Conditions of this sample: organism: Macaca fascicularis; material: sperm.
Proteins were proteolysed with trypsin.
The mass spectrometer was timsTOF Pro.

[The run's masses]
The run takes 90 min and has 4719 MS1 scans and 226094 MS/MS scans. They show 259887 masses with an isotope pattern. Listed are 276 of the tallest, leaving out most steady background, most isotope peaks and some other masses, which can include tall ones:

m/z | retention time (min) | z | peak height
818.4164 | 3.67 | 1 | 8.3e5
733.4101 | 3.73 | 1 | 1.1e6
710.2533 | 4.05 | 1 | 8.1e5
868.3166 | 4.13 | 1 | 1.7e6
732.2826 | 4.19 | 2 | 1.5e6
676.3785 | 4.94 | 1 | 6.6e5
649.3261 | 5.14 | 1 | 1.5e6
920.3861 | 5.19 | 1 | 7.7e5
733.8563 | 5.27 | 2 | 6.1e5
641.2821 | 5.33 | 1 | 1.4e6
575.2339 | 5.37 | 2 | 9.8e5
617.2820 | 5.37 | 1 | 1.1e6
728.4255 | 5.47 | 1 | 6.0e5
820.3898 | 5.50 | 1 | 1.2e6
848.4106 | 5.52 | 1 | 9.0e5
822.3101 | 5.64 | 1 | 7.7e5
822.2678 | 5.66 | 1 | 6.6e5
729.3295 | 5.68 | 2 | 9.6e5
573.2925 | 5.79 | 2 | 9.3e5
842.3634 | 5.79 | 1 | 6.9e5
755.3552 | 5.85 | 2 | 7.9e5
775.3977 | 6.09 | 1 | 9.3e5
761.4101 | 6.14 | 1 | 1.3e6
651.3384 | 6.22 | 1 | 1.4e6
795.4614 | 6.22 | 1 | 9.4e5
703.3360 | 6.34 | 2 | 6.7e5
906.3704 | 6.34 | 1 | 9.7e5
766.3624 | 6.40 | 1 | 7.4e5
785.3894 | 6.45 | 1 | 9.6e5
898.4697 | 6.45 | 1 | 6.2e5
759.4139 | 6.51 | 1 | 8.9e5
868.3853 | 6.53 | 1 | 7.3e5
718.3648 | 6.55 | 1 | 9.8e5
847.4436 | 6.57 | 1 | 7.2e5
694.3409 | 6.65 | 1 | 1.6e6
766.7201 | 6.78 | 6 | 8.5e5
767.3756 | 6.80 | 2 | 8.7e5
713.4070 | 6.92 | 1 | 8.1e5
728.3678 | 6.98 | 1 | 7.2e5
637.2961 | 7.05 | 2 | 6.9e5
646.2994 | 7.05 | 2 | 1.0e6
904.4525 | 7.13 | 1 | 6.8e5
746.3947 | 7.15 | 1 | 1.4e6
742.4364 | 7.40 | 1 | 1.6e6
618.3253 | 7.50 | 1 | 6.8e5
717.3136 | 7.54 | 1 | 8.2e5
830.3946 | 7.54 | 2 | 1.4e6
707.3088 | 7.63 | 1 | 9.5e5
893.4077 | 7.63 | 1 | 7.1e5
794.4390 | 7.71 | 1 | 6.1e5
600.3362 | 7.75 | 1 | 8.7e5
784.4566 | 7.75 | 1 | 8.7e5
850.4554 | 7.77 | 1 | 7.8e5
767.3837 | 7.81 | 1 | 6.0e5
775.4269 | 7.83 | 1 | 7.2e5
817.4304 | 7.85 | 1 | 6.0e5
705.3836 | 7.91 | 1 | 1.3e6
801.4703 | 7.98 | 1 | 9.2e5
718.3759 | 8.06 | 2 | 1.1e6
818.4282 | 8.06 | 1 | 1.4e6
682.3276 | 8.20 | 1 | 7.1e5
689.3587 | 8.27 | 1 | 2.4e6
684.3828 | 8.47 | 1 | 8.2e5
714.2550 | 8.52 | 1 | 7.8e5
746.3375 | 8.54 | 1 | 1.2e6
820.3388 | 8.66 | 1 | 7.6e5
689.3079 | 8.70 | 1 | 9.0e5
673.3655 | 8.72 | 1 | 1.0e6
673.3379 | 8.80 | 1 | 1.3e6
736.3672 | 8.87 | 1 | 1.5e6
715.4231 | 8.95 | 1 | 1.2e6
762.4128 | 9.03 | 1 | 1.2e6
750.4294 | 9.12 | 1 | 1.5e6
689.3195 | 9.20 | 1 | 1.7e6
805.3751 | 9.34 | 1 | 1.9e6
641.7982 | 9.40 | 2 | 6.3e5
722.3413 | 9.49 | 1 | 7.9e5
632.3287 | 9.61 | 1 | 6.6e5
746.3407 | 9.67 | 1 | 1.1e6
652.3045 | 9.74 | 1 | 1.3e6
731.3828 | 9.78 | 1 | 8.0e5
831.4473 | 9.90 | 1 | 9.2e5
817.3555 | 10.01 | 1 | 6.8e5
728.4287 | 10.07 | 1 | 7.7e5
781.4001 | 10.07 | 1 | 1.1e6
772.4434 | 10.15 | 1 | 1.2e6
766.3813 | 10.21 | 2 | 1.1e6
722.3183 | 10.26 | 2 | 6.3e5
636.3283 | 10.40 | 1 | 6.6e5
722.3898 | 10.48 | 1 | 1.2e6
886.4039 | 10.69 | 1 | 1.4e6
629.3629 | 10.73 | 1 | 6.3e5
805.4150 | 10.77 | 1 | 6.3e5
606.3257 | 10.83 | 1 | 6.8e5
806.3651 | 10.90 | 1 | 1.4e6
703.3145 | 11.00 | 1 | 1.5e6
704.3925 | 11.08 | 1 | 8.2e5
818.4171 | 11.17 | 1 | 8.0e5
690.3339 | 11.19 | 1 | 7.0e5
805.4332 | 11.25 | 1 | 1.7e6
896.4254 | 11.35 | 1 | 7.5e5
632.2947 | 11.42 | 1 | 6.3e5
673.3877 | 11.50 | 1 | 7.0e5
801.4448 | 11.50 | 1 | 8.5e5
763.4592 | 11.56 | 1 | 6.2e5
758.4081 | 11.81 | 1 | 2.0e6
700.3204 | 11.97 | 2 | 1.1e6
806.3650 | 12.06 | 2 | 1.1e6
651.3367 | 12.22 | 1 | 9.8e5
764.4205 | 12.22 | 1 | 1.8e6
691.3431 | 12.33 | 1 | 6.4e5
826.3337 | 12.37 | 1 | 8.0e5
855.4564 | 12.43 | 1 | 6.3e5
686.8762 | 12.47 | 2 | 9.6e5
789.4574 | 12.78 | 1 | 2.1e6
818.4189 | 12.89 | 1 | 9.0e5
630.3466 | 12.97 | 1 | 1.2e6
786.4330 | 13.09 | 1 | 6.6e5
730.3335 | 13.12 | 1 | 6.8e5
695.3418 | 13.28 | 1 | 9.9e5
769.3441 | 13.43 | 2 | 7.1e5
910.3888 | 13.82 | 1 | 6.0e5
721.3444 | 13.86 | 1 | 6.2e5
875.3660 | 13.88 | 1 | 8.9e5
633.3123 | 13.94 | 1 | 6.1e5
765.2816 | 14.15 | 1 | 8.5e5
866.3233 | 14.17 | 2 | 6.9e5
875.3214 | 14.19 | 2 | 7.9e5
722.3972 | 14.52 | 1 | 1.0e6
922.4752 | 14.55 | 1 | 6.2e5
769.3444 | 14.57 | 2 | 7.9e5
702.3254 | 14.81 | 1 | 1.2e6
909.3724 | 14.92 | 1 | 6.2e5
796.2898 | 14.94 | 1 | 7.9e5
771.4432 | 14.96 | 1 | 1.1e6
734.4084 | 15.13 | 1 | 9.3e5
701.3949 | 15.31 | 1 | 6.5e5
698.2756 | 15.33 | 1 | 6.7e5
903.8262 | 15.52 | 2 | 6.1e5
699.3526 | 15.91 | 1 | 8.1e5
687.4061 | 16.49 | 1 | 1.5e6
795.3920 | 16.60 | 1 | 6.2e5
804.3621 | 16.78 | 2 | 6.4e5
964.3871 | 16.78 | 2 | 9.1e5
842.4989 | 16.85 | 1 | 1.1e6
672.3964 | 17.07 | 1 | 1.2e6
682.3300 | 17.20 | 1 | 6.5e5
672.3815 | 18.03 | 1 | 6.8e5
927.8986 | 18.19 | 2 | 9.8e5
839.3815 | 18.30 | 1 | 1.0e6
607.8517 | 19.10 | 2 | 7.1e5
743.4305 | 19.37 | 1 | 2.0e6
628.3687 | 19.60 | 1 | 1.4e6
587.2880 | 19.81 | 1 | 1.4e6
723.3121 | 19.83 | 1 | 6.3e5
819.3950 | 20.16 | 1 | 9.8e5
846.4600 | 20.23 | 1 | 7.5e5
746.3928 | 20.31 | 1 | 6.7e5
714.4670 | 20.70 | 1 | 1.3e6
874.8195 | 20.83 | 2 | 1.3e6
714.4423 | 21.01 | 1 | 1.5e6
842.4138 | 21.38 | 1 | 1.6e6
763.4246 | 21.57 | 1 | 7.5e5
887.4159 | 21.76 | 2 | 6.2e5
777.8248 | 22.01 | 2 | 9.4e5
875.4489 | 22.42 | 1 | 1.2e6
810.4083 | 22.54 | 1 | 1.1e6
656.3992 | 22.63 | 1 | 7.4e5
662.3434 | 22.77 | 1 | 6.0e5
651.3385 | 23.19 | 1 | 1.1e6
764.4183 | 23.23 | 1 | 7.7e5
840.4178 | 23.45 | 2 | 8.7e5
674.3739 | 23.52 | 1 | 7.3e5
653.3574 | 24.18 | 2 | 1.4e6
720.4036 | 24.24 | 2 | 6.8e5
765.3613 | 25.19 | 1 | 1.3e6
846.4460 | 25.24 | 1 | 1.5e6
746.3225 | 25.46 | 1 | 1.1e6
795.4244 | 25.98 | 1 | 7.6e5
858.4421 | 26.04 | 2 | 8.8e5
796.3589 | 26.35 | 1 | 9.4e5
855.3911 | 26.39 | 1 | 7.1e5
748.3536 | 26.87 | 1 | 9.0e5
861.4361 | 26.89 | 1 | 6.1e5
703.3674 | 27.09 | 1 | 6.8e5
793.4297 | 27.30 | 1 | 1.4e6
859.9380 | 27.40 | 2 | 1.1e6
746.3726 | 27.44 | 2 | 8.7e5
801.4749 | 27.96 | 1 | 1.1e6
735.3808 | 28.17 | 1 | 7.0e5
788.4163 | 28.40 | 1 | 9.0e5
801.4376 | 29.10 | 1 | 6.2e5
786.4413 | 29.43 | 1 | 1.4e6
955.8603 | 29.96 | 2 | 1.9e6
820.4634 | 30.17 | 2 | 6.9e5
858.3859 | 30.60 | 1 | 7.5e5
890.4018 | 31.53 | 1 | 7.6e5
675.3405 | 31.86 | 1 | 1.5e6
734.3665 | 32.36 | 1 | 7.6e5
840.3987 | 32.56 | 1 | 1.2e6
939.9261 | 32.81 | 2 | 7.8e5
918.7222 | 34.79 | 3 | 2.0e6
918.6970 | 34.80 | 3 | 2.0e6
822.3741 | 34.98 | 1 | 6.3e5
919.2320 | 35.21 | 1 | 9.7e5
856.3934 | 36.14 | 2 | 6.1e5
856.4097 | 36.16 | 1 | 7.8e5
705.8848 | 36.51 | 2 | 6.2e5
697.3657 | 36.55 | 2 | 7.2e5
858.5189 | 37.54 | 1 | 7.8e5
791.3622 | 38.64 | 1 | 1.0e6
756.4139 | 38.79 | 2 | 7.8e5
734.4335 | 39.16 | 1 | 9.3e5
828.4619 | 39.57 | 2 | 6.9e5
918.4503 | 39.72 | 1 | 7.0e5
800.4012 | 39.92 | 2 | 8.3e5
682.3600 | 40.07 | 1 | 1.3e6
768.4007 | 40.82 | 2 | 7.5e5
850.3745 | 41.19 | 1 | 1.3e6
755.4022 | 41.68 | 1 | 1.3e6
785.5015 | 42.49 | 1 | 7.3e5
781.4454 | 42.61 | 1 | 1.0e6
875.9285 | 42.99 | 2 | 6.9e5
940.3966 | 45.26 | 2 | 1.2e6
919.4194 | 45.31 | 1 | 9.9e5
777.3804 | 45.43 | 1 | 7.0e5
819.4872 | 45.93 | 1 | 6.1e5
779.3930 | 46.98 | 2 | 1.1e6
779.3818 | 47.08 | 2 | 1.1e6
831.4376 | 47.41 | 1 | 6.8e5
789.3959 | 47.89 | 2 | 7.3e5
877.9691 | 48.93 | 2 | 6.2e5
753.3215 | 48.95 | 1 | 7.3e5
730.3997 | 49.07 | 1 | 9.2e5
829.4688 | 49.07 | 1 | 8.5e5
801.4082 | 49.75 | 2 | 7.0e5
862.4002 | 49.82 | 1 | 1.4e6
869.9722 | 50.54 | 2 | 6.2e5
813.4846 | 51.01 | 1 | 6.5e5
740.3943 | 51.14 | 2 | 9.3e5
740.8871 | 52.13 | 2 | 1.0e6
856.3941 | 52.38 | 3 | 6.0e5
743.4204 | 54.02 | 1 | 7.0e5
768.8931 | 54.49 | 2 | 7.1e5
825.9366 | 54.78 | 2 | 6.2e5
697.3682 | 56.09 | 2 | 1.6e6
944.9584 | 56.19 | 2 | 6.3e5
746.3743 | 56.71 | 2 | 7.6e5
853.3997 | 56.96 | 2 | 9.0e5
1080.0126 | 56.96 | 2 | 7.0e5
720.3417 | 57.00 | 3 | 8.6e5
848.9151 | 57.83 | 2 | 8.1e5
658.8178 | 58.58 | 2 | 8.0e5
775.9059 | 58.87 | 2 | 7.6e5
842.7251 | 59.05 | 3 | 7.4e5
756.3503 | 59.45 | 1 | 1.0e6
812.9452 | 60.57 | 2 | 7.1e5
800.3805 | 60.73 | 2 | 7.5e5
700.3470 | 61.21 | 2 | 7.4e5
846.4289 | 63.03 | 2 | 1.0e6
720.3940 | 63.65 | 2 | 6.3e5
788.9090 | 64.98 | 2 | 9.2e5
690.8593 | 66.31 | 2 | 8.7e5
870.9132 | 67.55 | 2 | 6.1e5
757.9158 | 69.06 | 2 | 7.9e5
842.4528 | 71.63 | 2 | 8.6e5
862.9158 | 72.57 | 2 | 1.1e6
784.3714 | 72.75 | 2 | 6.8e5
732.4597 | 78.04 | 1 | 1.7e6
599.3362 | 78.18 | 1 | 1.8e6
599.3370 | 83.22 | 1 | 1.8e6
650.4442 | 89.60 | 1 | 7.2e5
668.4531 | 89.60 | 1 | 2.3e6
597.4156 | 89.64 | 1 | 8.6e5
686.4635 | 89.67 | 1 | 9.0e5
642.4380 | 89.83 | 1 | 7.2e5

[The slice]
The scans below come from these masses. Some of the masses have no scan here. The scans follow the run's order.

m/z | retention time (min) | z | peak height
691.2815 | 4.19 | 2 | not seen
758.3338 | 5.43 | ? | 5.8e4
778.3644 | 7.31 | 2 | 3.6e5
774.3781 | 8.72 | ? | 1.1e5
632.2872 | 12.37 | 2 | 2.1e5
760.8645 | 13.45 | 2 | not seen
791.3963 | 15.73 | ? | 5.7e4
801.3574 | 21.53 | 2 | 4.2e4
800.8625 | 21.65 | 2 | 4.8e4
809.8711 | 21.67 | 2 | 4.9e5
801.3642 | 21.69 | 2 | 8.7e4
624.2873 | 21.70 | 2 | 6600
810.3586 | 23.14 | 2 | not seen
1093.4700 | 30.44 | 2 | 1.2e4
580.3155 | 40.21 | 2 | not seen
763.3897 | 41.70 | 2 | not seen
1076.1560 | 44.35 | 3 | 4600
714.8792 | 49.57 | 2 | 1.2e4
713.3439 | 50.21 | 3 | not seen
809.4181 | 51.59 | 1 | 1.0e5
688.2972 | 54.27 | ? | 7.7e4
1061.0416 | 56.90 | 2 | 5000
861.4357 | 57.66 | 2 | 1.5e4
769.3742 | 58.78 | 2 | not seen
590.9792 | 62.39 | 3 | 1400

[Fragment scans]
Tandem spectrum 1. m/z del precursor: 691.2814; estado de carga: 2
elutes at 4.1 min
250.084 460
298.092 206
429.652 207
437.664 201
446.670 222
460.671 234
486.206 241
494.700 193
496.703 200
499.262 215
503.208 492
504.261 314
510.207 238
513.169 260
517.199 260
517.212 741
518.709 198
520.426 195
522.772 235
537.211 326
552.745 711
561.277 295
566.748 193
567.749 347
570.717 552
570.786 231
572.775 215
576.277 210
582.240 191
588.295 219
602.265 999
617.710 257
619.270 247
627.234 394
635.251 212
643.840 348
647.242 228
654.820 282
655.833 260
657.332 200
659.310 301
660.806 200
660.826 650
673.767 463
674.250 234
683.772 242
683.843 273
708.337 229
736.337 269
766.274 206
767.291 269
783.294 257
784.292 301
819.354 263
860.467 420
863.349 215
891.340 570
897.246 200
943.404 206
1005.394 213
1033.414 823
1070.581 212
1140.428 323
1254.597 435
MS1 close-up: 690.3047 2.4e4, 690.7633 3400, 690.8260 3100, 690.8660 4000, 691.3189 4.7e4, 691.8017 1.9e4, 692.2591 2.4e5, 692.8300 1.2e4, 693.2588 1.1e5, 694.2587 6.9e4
Peak assignments:
250.084 → y(2)
486.206 → y(4)
517.212 → b(8)++
566.748 → b(9)++
570.717 → y(9)++
582.240 → b(5)-NH3
602.265 → b(10)++
708.337 → a(6)
736.337 → b(6)
783.294 → y(6)
1033.414 → b(8)
1140.428 → y(9)
Proposed peptide: LQENNHC(cam)HVAC(cam)
Chance of being right: 98%

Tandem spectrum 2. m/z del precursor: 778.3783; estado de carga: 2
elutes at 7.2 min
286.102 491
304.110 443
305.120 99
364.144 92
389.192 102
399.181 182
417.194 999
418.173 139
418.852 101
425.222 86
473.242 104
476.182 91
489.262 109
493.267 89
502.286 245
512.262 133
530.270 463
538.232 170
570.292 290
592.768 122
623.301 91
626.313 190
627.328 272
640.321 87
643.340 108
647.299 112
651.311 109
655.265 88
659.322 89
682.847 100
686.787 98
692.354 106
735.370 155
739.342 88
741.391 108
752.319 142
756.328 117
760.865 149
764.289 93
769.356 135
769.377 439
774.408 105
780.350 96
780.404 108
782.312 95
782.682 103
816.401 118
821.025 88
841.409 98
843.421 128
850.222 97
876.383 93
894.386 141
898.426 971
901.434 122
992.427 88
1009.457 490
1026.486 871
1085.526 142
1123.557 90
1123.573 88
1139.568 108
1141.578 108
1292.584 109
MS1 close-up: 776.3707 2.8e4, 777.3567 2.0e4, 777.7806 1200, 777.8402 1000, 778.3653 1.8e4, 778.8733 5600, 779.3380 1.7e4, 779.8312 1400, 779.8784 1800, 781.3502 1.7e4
Peak assignments:
286.102 → b(3)-H2O
304.110 → b(3)
399.181 → b(4)-H2O
417.194 → b(4)
489.262 → y(4)
512.262 → b(5)-H2O
570.292 → y(10)++
626.313 → y(5)
640.321 → b(6)-H2O
769.377 → prec-H2O++
816.401 → b(8)
841.409 → y(7)
898.426 → y(8)
1009.457 → y(9)-NH3
1026.486 → y(9)
1139.568 → y(10)
1292.584 → b(12)-H2O
Proposed peptide: SSELIQGTNHQDVK
Chance of being right: 99%

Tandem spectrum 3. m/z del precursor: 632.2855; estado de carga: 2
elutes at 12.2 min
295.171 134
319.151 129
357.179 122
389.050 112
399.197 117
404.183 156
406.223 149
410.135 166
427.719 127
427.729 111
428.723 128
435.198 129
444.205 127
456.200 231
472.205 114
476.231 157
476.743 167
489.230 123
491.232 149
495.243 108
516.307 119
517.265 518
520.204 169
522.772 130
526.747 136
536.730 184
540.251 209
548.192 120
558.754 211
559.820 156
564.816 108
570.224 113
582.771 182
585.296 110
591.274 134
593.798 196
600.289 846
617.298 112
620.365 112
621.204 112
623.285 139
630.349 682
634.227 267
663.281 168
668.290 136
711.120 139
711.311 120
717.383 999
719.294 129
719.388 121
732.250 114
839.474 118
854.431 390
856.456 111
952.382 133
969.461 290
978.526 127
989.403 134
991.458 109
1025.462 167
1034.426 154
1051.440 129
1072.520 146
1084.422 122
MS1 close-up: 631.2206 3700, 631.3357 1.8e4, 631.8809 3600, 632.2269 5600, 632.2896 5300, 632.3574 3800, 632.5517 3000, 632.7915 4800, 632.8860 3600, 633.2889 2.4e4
Peak assignments:
404.183 → y(3)
410.135 → b(3)
427.729 → y(7)++
476.231 → y(8)-H2O++
517.265 → y(4)
536.730 → b(9)-NH3++
558.754 → y(9)++
570.224 → b(5)-CH4SO
600.289 → prec-CH4SO++
623.285 → prec-H2O++
630.349 → y(5)
634.227 → b(5)
717.383 → y(6)
854.431 → y(7)
969.461 → y(8)
1025.462 → b(9)-CH4SO
Proposed peptide: FM(ox)DHSILNDR
Chance of being right: 99%

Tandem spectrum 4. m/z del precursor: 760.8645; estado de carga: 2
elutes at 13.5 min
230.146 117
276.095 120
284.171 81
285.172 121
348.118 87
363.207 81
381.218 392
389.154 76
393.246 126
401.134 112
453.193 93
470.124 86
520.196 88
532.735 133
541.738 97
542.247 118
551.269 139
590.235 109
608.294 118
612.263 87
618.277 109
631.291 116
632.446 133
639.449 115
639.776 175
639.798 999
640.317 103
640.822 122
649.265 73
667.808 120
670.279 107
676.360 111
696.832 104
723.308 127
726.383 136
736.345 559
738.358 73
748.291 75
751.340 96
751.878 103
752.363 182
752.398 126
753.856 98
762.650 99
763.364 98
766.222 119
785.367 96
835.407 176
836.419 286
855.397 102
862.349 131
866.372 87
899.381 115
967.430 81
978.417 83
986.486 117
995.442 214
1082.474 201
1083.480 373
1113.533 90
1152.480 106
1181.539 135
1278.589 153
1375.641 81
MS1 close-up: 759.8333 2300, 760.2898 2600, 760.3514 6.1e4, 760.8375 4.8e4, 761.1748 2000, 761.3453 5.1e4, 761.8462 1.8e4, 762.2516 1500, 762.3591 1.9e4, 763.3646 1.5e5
Peak assignments:
284.171 → y(2)
363.207 → y(3)-H2O
381.218 → y(3)
532.735 → y(9)-H2O++
541.738 → y(9)++
631.291 → y(11)-NH3++
639.798 → y(11)++
736.345 → y(6)
785.367 → b(7)
835.407 → y(7)
978.417 → y(8)-NH3
995.442 → y(8)
1082.474 → y(9)
1181.539 → y(10)
1278.589 → y(11)
Proposed peptide: ELPVSC(cam)VSMHPHK
Chance of being right: 99%

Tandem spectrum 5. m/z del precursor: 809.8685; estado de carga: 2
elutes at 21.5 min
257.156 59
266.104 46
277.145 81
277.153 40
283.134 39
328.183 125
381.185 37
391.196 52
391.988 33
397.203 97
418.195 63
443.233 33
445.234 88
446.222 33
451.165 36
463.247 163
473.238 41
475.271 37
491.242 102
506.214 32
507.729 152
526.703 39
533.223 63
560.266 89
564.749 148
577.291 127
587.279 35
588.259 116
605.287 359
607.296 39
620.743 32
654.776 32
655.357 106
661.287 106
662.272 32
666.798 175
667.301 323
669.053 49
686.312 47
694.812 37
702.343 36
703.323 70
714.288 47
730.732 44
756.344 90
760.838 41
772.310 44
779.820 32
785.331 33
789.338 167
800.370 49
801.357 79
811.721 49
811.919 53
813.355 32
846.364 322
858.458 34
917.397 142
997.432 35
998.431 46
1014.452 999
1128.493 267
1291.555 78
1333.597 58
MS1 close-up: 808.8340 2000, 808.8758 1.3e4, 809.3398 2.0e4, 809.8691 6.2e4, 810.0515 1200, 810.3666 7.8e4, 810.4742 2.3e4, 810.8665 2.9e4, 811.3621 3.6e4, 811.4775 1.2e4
Peak assignments:
277.153 → int(LY)
328.183 → b(3)
391.196 → int(LYN)
418.195 → y(3)
473.238 → b(4)-H2O
491.242 → b(4)
507.729 → y(9)++
533.223 → y(4)
564.749 → y(10)++
577.291 → a(5)
587.279 → b(5)-H2O
588.259 → b(5)-NH3
605.287 → b(5)
661.287 → y(5)
702.343 → b(6)
756.344 → b(7)-NH3
772.310 → y(6)-NH3
789.338 → y(6)
801.357 → prec-NH3++
846.364 → y(7)
917.397 → y(8)
997.432 → y(9)-NH3
1014.452 → y(9)
1128.493 → y(10)
1291.555 → y(11)
Proposed peptide: VDLYNPAGQQDQDR
Chance of being right: 99%

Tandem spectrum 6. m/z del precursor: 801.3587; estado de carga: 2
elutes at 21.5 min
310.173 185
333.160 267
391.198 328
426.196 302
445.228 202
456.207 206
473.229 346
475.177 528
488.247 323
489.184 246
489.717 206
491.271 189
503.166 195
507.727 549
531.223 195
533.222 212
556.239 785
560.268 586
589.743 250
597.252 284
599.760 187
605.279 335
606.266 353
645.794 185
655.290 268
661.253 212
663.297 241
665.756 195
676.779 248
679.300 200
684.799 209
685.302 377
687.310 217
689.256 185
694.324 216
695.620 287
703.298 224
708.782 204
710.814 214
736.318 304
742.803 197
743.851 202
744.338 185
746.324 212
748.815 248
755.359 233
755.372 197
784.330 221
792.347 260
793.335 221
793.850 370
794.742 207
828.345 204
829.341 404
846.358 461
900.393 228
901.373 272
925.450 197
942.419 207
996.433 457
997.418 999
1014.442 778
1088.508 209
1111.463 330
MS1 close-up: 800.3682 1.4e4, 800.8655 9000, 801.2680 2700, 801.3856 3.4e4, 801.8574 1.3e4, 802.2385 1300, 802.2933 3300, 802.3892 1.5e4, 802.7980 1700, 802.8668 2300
Peak assignments: no ion series assigned
Proposed peptide: unassigned

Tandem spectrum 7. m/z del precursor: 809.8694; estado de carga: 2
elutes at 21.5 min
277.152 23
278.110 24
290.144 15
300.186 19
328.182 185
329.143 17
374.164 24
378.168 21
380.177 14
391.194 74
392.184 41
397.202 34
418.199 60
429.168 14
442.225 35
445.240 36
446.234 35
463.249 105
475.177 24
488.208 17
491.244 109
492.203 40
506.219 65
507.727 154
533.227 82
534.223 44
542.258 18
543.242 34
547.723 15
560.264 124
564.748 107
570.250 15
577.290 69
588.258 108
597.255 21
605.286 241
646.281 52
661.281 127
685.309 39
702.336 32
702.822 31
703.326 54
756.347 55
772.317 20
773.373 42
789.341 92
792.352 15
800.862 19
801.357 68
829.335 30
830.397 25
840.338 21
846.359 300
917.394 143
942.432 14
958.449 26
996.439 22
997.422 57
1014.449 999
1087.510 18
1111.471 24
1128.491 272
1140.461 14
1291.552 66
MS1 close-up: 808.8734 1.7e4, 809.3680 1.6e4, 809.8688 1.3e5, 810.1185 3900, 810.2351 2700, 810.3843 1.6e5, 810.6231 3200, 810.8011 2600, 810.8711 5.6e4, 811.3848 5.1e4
The same precursor as scan 5 and at about the same time. Shared peaks include scan 5's y(6), y(7), y(8), y(9), y(9)++, y(10), y(10)++ and y(11).
Peak assignments:
277.152 → int(LY)
278.110 → int(YN)
290.144 → y(2)
300.186 → a(3)
328.182 → b(3)
391.194 → int(LYN)
418.199 → y(3)
429.168 → int(GQQD)
463.249 → a(4)
491.244 → b(4)
506.219 → int(DLYN)
507.727 → y(9)++
533.227 → y(4)
564.748 → y(10)++
577.290 → a(5)
588.258 → b(5)-NH3
597.255 → int(PAGQQD)
605.286 → b(5)
646.281 → y(11)++
661.281 → y(5)
685.309 → b(6)-NH3
702.336 → b(6)
702.822 → y(12)++
756.347 → b(7)-NH3
772.317 → y(6)-NH3
773.373 → b(7)
789.341 → y(6)
800.862 → prec-H2O++
801.357 → prec-NH3++
829.335 → y(7)-NH3
830.397 → b(8)
846.359 → y(7)
917.394 → y(8)
958.449 → b(9)
996.439 → y(9)-H2O
997.422 → y(9)-NH3
1014.449 → y(9)
1111.471 → y(10)-NH3
1128.491 → y(10)
1291.552 → y(11)
Proposed peptide: VDLYNPAGQQDQDR
Chance of being right: 99%

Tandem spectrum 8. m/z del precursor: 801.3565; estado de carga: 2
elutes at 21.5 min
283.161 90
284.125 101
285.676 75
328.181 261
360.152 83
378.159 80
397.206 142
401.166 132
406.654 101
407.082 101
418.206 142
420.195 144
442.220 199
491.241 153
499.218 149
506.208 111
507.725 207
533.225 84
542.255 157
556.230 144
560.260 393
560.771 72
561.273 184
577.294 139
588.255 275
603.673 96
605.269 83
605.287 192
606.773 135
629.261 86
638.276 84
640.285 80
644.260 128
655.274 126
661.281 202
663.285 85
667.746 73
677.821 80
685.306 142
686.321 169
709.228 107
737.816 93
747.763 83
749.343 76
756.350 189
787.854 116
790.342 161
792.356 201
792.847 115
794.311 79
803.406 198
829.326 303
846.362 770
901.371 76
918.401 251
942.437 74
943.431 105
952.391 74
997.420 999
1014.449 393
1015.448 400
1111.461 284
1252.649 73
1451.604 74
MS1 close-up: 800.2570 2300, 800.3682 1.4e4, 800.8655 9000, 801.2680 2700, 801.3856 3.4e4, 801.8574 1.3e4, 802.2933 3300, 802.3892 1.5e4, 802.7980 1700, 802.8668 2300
Compared with scan 5, the neutral mass is about 17.02 Da lighter. Recurring here: scan 5's b(3), b(4), y(3), y(4), y(5), y(7), y(9) and y(9)++. Moved by the same mass, divided by the ion's charge: scan 5's b(5) to 588.255, b(6) to 685.306, y(10) to 1111.461, y(10)++ to 556.230.
Peak assignments:
328.181 → b(3)
401.166 → y(3)-NH3
418.206 → y(3)
491.241 → b(4)
499.218 → y(9)-NH3++
507.725 → y(9)++
533.225 → y(4)
556.230 → y(10)++
560.260 → a(5)
588.255 → b(5)
629.261 → y(11)-NH3++
644.260 → y(5)-NH3
661.281 → y(5)
685.306 → b(6)
756.350 → b(7)
792.356 → prec-H2O++
792.847 → prec-NH3++
829.326 → y(7)-NH3
846.362 → y(7)
997.420 → y(9)-NH3
1014.449 → y(9)
1015.448 → y(9) isotope
1111.461 → y(10)
Proposed peptide: VDLYN(-nh3)PAGQQDQDR
Chance of being right: 80%
Next best: VDLYNPAGQ(-nh3)QDQDR (confidence 5%)

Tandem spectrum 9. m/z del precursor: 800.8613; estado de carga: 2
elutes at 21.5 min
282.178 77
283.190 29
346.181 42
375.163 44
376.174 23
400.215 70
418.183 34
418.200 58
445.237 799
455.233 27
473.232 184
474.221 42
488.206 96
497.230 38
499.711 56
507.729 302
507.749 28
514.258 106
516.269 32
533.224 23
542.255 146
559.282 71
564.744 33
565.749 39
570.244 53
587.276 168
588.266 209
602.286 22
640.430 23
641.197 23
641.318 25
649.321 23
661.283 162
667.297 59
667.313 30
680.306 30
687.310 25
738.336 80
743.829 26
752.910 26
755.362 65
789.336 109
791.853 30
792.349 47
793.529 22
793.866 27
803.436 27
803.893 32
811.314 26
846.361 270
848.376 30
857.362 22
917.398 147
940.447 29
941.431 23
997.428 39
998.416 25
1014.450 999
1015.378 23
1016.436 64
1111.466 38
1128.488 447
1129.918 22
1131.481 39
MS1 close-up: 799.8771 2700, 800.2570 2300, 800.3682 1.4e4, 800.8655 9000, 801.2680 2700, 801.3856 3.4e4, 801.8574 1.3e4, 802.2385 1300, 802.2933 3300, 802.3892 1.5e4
Compared with scan 5, this peptide measures about 18.01 Da lighter. Shared peaks include scan 5's y(5), y(6), y(7), y(8), y(9), y(9)++, y(10) and y(10)++. Shifted by that mass: scan 5's b(4) to 473.232, b(5) to 587.276.
Peak assignments:
282.178 → a(3)
375.163 → int(YNP)
418.200 → y(3)
445.237 → a(4)
473.232 → b(4)
488.206 → int(D(-h2o)LYN)
507.729 → y(9)++
533.224 → y(4)
559.282 → a(5)
564.744 → y(10)++
570.244 → b(5)-NH3
587.276 → b(5)
661.283 → y(5)
667.297 → b(6)-NH3
738.336 → b(7)-NH3
755.362 → b(7)
789.336 → y(6)
791.853 → prec-H2O++
792.349 → prec-NH3++
846.361 → y(7)
917.398 → y(8)
940.447 → b(9)
997.428 → y(9)-NH3
1014.450 → y(9)
1111.466 → y(10)-NH3
1128.488 → y(10)
Proposed peptide: VD(-h2o)LYNPAGQQDQDR
Chance of being right: 85%

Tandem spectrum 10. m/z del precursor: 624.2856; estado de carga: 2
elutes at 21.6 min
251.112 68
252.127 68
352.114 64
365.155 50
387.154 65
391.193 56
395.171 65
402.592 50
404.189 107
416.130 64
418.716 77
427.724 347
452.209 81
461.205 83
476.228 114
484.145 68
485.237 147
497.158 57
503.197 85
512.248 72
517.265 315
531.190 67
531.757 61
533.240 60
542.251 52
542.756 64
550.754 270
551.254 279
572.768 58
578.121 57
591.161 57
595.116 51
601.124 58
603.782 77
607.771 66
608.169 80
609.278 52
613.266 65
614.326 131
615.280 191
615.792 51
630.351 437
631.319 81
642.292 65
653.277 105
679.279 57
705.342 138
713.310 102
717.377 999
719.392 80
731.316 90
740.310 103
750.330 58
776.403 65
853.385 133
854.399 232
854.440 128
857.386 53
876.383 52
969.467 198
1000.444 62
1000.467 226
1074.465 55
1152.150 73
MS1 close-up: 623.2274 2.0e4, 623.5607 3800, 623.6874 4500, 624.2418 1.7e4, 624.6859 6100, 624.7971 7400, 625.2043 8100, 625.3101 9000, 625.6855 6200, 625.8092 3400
Against scan 3, the neutral mass is about 16.00 Da lighter. The peaks in common include that scan's y(3), y(4), y(5), y(6), y(7), y(7)++ and y(8). Shifted by that mass, divided by the ion's charge: scan 3's y(9)++ to 550.754.
Peak assignments:
387.154 → y(3)-NH3
404.189 → y(3)
418.716 → y(7)-H2O++
427.724 → y(7)++
476.228 → y(8)-H2O++
485.237 → y(8)++
517.265 → y(4)
531.190 → b(4)
542.251 → y(9)-NH3++
542.756 → y(9)-NH3++ isotope
550.754 → y(9)++
551.254 → y(9)++ isotope
615.280 → prec-H2O++
630.351 → y(5)
713.310 → b(6)-H2O
717.377 → y(6)
731.316 → b(6)
854.440 → y(7)
969.467 → y(8)
Proposed peptide: FMDHSILNDR
Chance of being right: 99%

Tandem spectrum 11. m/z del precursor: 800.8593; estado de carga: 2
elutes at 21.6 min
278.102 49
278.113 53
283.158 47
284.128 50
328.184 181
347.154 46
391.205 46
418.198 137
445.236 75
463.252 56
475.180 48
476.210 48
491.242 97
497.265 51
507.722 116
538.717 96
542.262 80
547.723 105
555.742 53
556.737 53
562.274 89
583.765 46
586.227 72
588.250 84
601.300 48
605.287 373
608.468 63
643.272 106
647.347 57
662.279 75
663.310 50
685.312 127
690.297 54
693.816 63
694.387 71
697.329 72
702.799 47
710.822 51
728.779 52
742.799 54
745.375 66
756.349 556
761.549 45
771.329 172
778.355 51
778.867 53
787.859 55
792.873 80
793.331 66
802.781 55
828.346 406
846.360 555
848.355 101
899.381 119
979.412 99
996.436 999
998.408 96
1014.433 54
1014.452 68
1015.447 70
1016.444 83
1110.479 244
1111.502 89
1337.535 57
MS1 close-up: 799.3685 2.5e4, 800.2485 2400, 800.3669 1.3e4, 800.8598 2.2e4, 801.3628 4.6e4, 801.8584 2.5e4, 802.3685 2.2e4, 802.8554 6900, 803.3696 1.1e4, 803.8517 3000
Against scan 5, this peptide measures about 18.02 Da lighter. Recurring here: that scan's b(3), b(4), b(5) and y(3). Shifted by that mass: scan 5's y(5) to 643.272, y(6) to 771.329, y(7) to 828.346, y(8) to 899.381, y(9) to 996.436.
Peak assignments:
328.184 → b(3)
418.198 → y(3)
463.252 → a(4)
491.242 → b(4)
555.742 → y(10)++
605.287 → b(5)
643.272 → y(5)
685.312 → b(6)-NH3
693.816 → y(12)++
756.349 → b(7)-NH3
771.329 → y(6)
828.346 → y(7)
899.381 → y(8)
979.412 → y(9)-NH3
996.436 → y(9)
1110.479 → y(10)
Proposed peptide: VDLYNPAGQQD(-h2o)QDR
Chance of being right: 85%

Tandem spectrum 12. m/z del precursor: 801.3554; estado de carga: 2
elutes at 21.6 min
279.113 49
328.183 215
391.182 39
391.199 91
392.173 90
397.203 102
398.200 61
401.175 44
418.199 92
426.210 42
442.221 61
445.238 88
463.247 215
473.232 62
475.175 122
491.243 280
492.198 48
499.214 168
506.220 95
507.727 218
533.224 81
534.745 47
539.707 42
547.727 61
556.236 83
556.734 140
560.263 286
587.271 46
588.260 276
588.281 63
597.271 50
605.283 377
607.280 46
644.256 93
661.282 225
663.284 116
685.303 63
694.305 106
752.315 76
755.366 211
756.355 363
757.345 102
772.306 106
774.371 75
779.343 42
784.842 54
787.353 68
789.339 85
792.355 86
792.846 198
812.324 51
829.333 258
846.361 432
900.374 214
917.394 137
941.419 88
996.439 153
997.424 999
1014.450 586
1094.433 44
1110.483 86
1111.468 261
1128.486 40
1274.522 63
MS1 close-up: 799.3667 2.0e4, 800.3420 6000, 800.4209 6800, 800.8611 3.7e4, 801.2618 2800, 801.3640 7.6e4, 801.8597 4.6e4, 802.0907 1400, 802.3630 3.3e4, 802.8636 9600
Against scan 5, the neutral mass is about 17.03 Da lighter. Recurring here: scan 5's y(3), y(4), y(5), y(6), y(7), y(8), y(9) and y(9)++. Moved by the same mass, divided by the ion's charge: that scan's b(5) to 588.260, y(10) to 1111.468, y(10)++ to 556.236, y(11) to 1274.522.
Peak assignments:
328.183 → b(3)
401.175 → y(3)-NH3
418.199 → y(3)
463.247 → a(4)
473.232 → b(4)-H2O
491.243 → b(4)
499.214 → y(9)-NH3++
507.727 → y(9)++
533.224 → y(4)
547.727 → y(10)-NH3++
556.236 → y(10)++
560.263 → a(5)
588.260 → b(5)
644.256 → y(5)-NH3
661.282 → y(5)
685.303 → y(12)-H2O++
694.305 → y(12)++
756.355 → b(7)
772.306 → y(6)-NH3
789.339 → y(6)
792.355 → prec-H2O++
792.846 → prec-NH3++
829.333 → y(7)-NH3
846.361 → y(7)
900.374 → y(8)-NH3
917.394 → y(8)
941.419 → b(9)
996.439 → y(9)-H2O
997.424 → y(9)-NH3
1014.450 → y(9)
1094.433 → y(10)-NH3
1111.468 → y(10)
1274.522 → y(11)
Proposed peptide: VDLYN(-nh3)PAGQQDQDR
Chance of being right: 70%

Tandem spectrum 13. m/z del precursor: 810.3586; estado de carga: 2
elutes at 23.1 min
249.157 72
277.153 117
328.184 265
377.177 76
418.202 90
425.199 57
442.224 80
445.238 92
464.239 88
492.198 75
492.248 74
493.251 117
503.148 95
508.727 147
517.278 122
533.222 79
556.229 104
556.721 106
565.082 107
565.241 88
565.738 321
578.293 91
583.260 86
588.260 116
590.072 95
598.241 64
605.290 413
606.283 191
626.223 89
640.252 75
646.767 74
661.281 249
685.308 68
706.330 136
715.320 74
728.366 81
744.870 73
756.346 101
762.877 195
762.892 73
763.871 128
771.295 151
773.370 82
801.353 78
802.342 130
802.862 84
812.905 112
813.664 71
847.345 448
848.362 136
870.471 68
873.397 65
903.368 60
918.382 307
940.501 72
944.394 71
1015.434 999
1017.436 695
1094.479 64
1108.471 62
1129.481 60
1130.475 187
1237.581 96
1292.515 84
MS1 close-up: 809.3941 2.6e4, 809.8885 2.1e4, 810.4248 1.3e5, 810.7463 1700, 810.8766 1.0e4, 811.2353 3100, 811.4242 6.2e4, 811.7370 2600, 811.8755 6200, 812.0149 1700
Compared with scan 7, the neutral mass is about 0.98 Da heavier. The peaks in common include scan 7's b(3), b(5), b(7), y(3), y(4) and y(5). Shifted by that mass, divided by the ion's charge: that scan's y(7) to 847.345, y(8) to 918.382, y(9) to 1015.434, y(10) to 1129.481, y(10)++ to 565.241.
Peak assignments:
328.184 → b(3)
418.202 → y(3)
533.222 → y(4)
556.229 → y(10)-H2O++
556.721 → y(10)-NH3++
565.241 → y(10)++
588.260 → b(5)-NH3
598.241 → int(PAGQ(deam)QD)
605.290 → b(5)
646.767 → y(11)++
661.281 → y(5)
685.308 → b(6)-NH3
756.346 → b(7)-NH3
773.370 → b(7)
801.353 → prec-H2O++
847.345 → y(7)
918.382 → y(8)
1015.434 → y(9)
1129.481 → y(10)
1292.515 → y(11)
Proposed peptide: VDLYNPAGQ(deam)QDQDR
Chance of being right: 95%

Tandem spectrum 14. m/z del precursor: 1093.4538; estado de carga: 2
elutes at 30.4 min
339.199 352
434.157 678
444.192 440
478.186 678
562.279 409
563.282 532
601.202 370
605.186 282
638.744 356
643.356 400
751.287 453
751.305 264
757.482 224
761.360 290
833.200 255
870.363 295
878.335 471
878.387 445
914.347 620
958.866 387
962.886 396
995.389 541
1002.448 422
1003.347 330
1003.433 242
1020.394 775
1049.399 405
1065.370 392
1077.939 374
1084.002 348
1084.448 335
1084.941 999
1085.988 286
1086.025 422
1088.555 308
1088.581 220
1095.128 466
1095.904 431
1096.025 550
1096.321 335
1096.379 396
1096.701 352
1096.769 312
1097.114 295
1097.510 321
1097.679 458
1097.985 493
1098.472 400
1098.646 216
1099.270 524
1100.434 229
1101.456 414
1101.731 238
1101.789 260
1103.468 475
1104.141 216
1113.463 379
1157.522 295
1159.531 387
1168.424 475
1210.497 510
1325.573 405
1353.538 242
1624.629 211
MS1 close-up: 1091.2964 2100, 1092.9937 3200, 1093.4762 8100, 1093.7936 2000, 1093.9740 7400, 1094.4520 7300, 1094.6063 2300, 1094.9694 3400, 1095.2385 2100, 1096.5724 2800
Peak assignments:
444.192 → y(3)
562.279 → b(5)
751.305 → y(5)
914.347 → y(6)
958.866 → y(14)++
1002.448 → b(9)-H2O
1003.433 → b(9)-NH3
1020.394 → b(16)++
1084.448 → prec-H2O++
1084.941 → prec-NH3++
1157.522 → b(10)
1624.629 → y(12)
Proposed peptide: VVAYEGQSWHDYC(cam)FHC(cam)K
Chance of being right: 75%

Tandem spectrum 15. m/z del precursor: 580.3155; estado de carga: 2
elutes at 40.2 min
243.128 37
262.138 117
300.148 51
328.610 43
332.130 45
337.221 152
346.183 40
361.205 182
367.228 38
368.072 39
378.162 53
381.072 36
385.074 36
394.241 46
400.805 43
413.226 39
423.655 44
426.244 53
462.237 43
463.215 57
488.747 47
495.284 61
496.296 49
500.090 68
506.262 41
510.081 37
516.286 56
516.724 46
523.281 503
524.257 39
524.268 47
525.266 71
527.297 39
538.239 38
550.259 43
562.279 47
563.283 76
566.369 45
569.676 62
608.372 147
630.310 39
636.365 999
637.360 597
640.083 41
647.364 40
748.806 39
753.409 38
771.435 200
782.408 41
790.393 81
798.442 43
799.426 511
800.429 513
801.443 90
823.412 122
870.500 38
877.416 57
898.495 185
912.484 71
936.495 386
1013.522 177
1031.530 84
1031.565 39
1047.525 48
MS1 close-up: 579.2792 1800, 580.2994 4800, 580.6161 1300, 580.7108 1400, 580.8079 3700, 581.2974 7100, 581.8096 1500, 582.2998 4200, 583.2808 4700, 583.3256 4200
Peak assignments: no ion series assigned
Proposed peptide: no confident match

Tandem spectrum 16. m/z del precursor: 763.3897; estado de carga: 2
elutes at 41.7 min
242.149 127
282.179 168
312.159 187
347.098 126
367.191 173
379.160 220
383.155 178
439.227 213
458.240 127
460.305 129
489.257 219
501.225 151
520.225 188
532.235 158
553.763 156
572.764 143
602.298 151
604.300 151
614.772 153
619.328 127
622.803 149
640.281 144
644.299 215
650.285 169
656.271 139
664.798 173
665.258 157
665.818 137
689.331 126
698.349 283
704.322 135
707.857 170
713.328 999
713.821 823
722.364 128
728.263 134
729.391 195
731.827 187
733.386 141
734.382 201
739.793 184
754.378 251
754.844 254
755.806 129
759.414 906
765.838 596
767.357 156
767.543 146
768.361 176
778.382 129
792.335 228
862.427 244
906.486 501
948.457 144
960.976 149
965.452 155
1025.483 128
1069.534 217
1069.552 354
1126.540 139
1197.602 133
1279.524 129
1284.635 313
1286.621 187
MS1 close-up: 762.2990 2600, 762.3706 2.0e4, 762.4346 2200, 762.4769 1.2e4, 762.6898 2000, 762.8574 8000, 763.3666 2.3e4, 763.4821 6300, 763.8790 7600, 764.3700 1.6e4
Peak assignments:
242.149 → b(2)
312.159 → b(3)-NH3
379.160 → int(SQY)
439.227 → b(4)-H2O
460.305 → y(4)
602.298 → b(5)-H2O
698.349 → y(12)-NH3++
754.378 → prec-H2O++
759.414 → y(7)
767.357 → b(6)
906.486 → y(8)
1069.552 → y(9)
1197.602 → y(10)
1284.635 → y(11)
Proposed peptide: LQSQYFPDSITVK
Chance of being right: 99%
Another precursor seems to contribute: VPDSTYEMIGGLDK/2 at m/z 762.86, with y(7) 733.386, b(7) 792.335, y(8) 862.427, y(9) 1025.483, y(10) 1126.540

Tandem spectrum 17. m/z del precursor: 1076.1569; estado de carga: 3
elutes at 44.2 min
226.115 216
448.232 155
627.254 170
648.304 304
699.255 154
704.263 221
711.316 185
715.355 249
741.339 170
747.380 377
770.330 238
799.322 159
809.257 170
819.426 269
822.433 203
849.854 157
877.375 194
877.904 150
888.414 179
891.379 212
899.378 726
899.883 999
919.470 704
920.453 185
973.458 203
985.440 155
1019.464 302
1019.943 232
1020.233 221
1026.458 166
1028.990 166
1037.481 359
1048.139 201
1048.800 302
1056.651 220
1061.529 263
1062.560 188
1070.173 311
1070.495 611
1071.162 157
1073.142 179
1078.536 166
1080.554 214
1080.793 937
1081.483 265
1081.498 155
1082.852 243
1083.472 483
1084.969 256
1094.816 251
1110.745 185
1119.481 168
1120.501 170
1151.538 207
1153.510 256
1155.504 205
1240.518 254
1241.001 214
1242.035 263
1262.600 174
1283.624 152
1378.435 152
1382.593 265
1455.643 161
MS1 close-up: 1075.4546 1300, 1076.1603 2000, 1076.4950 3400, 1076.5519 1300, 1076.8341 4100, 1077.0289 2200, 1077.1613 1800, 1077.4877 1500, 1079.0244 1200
Peak assignments: no ion series assigned
Proposed peptide: unassigned

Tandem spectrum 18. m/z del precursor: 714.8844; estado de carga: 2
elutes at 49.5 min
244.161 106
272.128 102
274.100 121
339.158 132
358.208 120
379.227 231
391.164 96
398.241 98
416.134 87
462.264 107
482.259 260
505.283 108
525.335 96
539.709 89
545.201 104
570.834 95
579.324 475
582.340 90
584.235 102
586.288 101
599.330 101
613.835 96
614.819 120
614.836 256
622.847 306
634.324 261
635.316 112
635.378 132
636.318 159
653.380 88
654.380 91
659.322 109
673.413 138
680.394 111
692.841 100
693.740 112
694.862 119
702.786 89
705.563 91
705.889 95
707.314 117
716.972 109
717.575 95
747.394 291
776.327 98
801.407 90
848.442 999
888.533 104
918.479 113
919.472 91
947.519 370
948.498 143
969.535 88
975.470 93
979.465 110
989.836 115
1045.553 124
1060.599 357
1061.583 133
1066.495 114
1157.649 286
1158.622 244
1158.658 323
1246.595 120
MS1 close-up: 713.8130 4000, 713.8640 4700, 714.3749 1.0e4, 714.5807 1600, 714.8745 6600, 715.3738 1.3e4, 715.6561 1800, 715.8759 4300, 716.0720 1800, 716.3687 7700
Peak assignments:
244.161 → y(2)
272.128 → b(3)
358.208 → y(3)
482.259 → b(5)
505.283 → y(4)
579.324 → y(10)++
613.835 → y(11)-H2O++
622.847 → y(11)++
634.324 → y(5)
653.380 → int(PLVTLE)
705.889 → prec-H2O++
747.394 → y(6)
848.442 → y(7)
947.519 → y(8)
1060.599 → y(9)
1157.649 → y(10)
1158.658 → y(10) isotope
Proposed peptide: PSSPLVTLEFNPK
Chance of being right: 99%

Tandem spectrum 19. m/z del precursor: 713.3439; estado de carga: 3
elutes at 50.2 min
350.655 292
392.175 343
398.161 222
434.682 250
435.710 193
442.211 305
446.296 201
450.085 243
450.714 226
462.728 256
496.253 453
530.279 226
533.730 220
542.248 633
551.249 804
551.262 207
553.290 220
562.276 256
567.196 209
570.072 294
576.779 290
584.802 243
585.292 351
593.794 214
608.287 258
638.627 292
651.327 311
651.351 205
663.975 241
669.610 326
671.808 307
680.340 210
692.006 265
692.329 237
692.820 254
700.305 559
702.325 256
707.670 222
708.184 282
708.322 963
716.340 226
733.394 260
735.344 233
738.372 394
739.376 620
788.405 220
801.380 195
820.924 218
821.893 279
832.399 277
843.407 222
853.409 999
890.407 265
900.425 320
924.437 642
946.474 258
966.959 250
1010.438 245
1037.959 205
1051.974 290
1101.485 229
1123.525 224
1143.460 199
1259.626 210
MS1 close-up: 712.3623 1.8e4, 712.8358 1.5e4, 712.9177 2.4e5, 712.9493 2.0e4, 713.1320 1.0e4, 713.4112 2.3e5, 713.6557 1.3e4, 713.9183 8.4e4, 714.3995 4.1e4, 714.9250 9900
Peak assignments:
350.655 → b(6)++
442.211 → b(8)-NH3++
450.714 → b(8)++
462.728 → y(8)++
496.253 → y(4)
542.248 → b(10)-H2O++
551.262 → b(10)++
608.287 → y(5)-NH3
692.329 → b(13)-NH3++
700.305 → b(6)
707.670 → prec-NH3+++
738.372 → y(6)
788.405 → y(14)++
821.893 → b(15)++
853.409 → y(7)
900.425 → b(8)
924.437 → y(8)
1101.485 → b(10)
Proposed peptide: (pyro)-QHLSNHVTNSLADLEAFMK
Chance of being right: 90%

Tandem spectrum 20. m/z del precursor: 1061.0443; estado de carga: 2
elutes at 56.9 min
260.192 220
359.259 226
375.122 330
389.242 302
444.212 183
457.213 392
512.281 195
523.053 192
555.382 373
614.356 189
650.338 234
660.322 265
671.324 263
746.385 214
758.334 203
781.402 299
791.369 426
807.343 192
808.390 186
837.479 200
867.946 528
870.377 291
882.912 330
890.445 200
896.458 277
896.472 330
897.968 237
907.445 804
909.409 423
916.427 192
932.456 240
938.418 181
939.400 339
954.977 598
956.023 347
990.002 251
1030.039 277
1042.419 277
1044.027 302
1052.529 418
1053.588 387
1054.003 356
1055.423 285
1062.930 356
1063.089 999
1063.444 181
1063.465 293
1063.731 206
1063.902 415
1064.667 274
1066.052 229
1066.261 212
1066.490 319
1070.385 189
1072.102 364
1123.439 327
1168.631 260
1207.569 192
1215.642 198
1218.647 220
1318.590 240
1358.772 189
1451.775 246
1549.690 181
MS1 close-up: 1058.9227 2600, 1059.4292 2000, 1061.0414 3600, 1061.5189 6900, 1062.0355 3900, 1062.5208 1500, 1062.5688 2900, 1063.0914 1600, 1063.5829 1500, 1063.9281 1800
Peak assignments:
260.192 → y(2)
359.259 → y(3)
444.212 → b(5)
555.382 → y(5)
671.324 → b(7)
791.369 → b(8)-NH3
808.390 → b(8)
867.946 → y(15)++
890.445 → b(9)-NH3
896.472 → y(16)++
907.445 → b(9)
1052.529 → prec-NH3++
1318.590 → b(12)-H2O
1549.690 → b(14)-NH3
Proposed peptide: ITDGGLNHVWDQETPVVLK
Chance of being right: 60%

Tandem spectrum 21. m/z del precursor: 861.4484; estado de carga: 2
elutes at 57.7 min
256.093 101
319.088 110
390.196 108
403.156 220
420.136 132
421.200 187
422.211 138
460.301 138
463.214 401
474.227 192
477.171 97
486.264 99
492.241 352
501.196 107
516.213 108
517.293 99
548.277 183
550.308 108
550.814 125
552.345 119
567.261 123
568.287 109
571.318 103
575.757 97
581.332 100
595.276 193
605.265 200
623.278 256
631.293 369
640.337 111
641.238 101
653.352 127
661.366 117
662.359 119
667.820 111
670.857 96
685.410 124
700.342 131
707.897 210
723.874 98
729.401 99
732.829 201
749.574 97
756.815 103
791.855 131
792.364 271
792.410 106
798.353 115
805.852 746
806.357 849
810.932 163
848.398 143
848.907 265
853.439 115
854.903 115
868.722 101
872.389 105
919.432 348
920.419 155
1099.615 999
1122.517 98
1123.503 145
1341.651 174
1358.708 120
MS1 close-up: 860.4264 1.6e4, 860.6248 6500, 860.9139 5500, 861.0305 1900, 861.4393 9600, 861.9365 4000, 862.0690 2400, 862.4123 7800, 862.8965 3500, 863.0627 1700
Peak assignments:
421.200 → b(4)
474.227 → b(5)-H2O
492.241 → b(5)
548.277 → y(4)
550.308 → y(9)++
550.814 → y(9)++ isotope
552.345 → int(PGK(carb)II)
605.265 → b(6)-H2O
623.278 → b(6)
661.366 → y(5)
729.401 → y(13)++
810.932 → y(14)++
1099.615 → y(9)
1358.708 → y(12)
Proposed peptide: TYVGAMPGK(carb)IIQC(cam)LK
Chance of being right: 85%

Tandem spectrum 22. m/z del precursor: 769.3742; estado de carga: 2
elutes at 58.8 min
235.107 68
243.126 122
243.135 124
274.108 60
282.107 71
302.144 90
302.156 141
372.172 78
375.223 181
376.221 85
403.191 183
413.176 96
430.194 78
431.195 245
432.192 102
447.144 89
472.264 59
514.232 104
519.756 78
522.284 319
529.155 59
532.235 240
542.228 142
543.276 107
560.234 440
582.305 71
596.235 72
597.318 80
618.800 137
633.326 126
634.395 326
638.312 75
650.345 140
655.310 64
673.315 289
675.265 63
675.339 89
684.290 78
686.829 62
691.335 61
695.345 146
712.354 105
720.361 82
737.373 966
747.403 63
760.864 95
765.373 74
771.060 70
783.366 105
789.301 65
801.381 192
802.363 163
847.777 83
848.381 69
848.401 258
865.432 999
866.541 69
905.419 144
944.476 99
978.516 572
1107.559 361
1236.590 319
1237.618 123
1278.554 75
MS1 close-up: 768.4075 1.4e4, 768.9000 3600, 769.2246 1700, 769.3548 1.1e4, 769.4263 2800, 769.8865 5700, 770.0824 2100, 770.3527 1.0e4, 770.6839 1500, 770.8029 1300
Peak assignments:
302.156 → b(3)
372.172 → int(LEE)
375.223 → y(3)
413.176 → b(4)-H2O
431.195 → b(4)
522.284 → y(4)
532.235 → a(5)
542.228 → b(5)-H2O
560.234 → b(5)
618.800 → y(10)++
633.326 → y(5)-NH3
650.345 → y(5)
655.310 → b(6)-H2O
673.315 → b(6)
675.339 → y(11)++
695.345 → y(12)-NH3++
720.361 → y(6)-NH3
737.373 → y(6)
760.864 → prec-NH3++
783.366 → b(7)-H2O
801.381 → b(7)
848.401 → y(7)-NH3
865.432 → y(7)
978.516 → y(8)
1107.559 → y(9)
1236.590 → y(10)
1278.554 → b(11)
Proposed peptide: MGLEELQSQFDLK
Chance of being right: 99%

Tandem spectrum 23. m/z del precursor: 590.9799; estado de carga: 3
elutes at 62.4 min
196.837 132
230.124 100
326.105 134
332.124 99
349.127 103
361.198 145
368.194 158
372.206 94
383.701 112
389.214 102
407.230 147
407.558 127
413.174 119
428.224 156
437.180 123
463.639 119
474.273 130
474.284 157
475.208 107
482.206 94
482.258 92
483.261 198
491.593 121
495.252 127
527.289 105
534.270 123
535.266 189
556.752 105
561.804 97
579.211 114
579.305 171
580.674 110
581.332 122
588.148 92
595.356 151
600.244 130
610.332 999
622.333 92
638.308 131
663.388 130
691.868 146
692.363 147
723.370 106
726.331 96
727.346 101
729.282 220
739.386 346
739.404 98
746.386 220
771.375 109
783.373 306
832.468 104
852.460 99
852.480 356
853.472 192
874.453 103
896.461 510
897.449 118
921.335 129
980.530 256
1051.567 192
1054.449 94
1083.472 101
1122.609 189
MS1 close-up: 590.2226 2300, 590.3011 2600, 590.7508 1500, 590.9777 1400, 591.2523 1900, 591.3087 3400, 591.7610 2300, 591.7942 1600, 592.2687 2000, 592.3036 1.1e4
Peak assignments:
361.198 → y(2)
389.214 → b(3)
474.284 → y(3)
482.258 → y(7)-NH3++
534.270 → b(4)-H2O
561.804 → y(9)++
610.332 → y(10)++
691.868 → y(11)++
692.363 → y(11)++ isotope
739.404 → y(5)
852.480 → y(6)
980.530 → y(7)
1051.567 → y(8)
1122.609 → y(9)
Proposed peptide: QFLYPAAQLQHLWR
Chance of being right: 99%

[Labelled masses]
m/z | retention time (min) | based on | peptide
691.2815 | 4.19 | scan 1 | LQENNHC(cam)HVAC(cam)
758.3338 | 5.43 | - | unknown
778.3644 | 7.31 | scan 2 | SSELIQGTNHQDVK
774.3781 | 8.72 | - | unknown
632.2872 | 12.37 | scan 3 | FM(ox)DHSILNDR
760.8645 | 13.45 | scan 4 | ELPVSC(cam)VSMHPHK
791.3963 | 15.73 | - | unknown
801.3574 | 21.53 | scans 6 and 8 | VDLYN(-nh3)PAGQQDQDR (site uncertain)
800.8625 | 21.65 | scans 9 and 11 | VDLYNPAGQQD(-h2o)QDR
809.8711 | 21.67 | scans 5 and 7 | VDLYNPAGQQDQDR
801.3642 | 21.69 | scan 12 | VDLYN(-nh3)PAGQQDQDR (uncertain)
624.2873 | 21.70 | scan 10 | FMDHSILNDR
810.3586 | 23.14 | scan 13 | VDLYNPAGQ(deam)QDQDR
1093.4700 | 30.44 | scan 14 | VVAYEGQSWHDYC(cam)FHC(cam)K (uncertain)
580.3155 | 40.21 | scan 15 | unknown
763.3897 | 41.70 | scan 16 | LQSQYFPDSITVK
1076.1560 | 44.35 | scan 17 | unknown
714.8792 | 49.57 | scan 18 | PSSPLVTLEFNPK
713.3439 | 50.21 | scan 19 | (pyro)-QHLSNHVTNSLADLEAFMK
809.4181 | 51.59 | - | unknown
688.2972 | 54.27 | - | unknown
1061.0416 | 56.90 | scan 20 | ITDGGLNHVWDQETPVVLK (uncertain)
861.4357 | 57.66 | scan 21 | TYVGAMPGK(carb)IIQC(cam)LK
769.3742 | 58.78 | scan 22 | MGLEELQSQFDLK
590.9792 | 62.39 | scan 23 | QFLYPAAQLQHLWR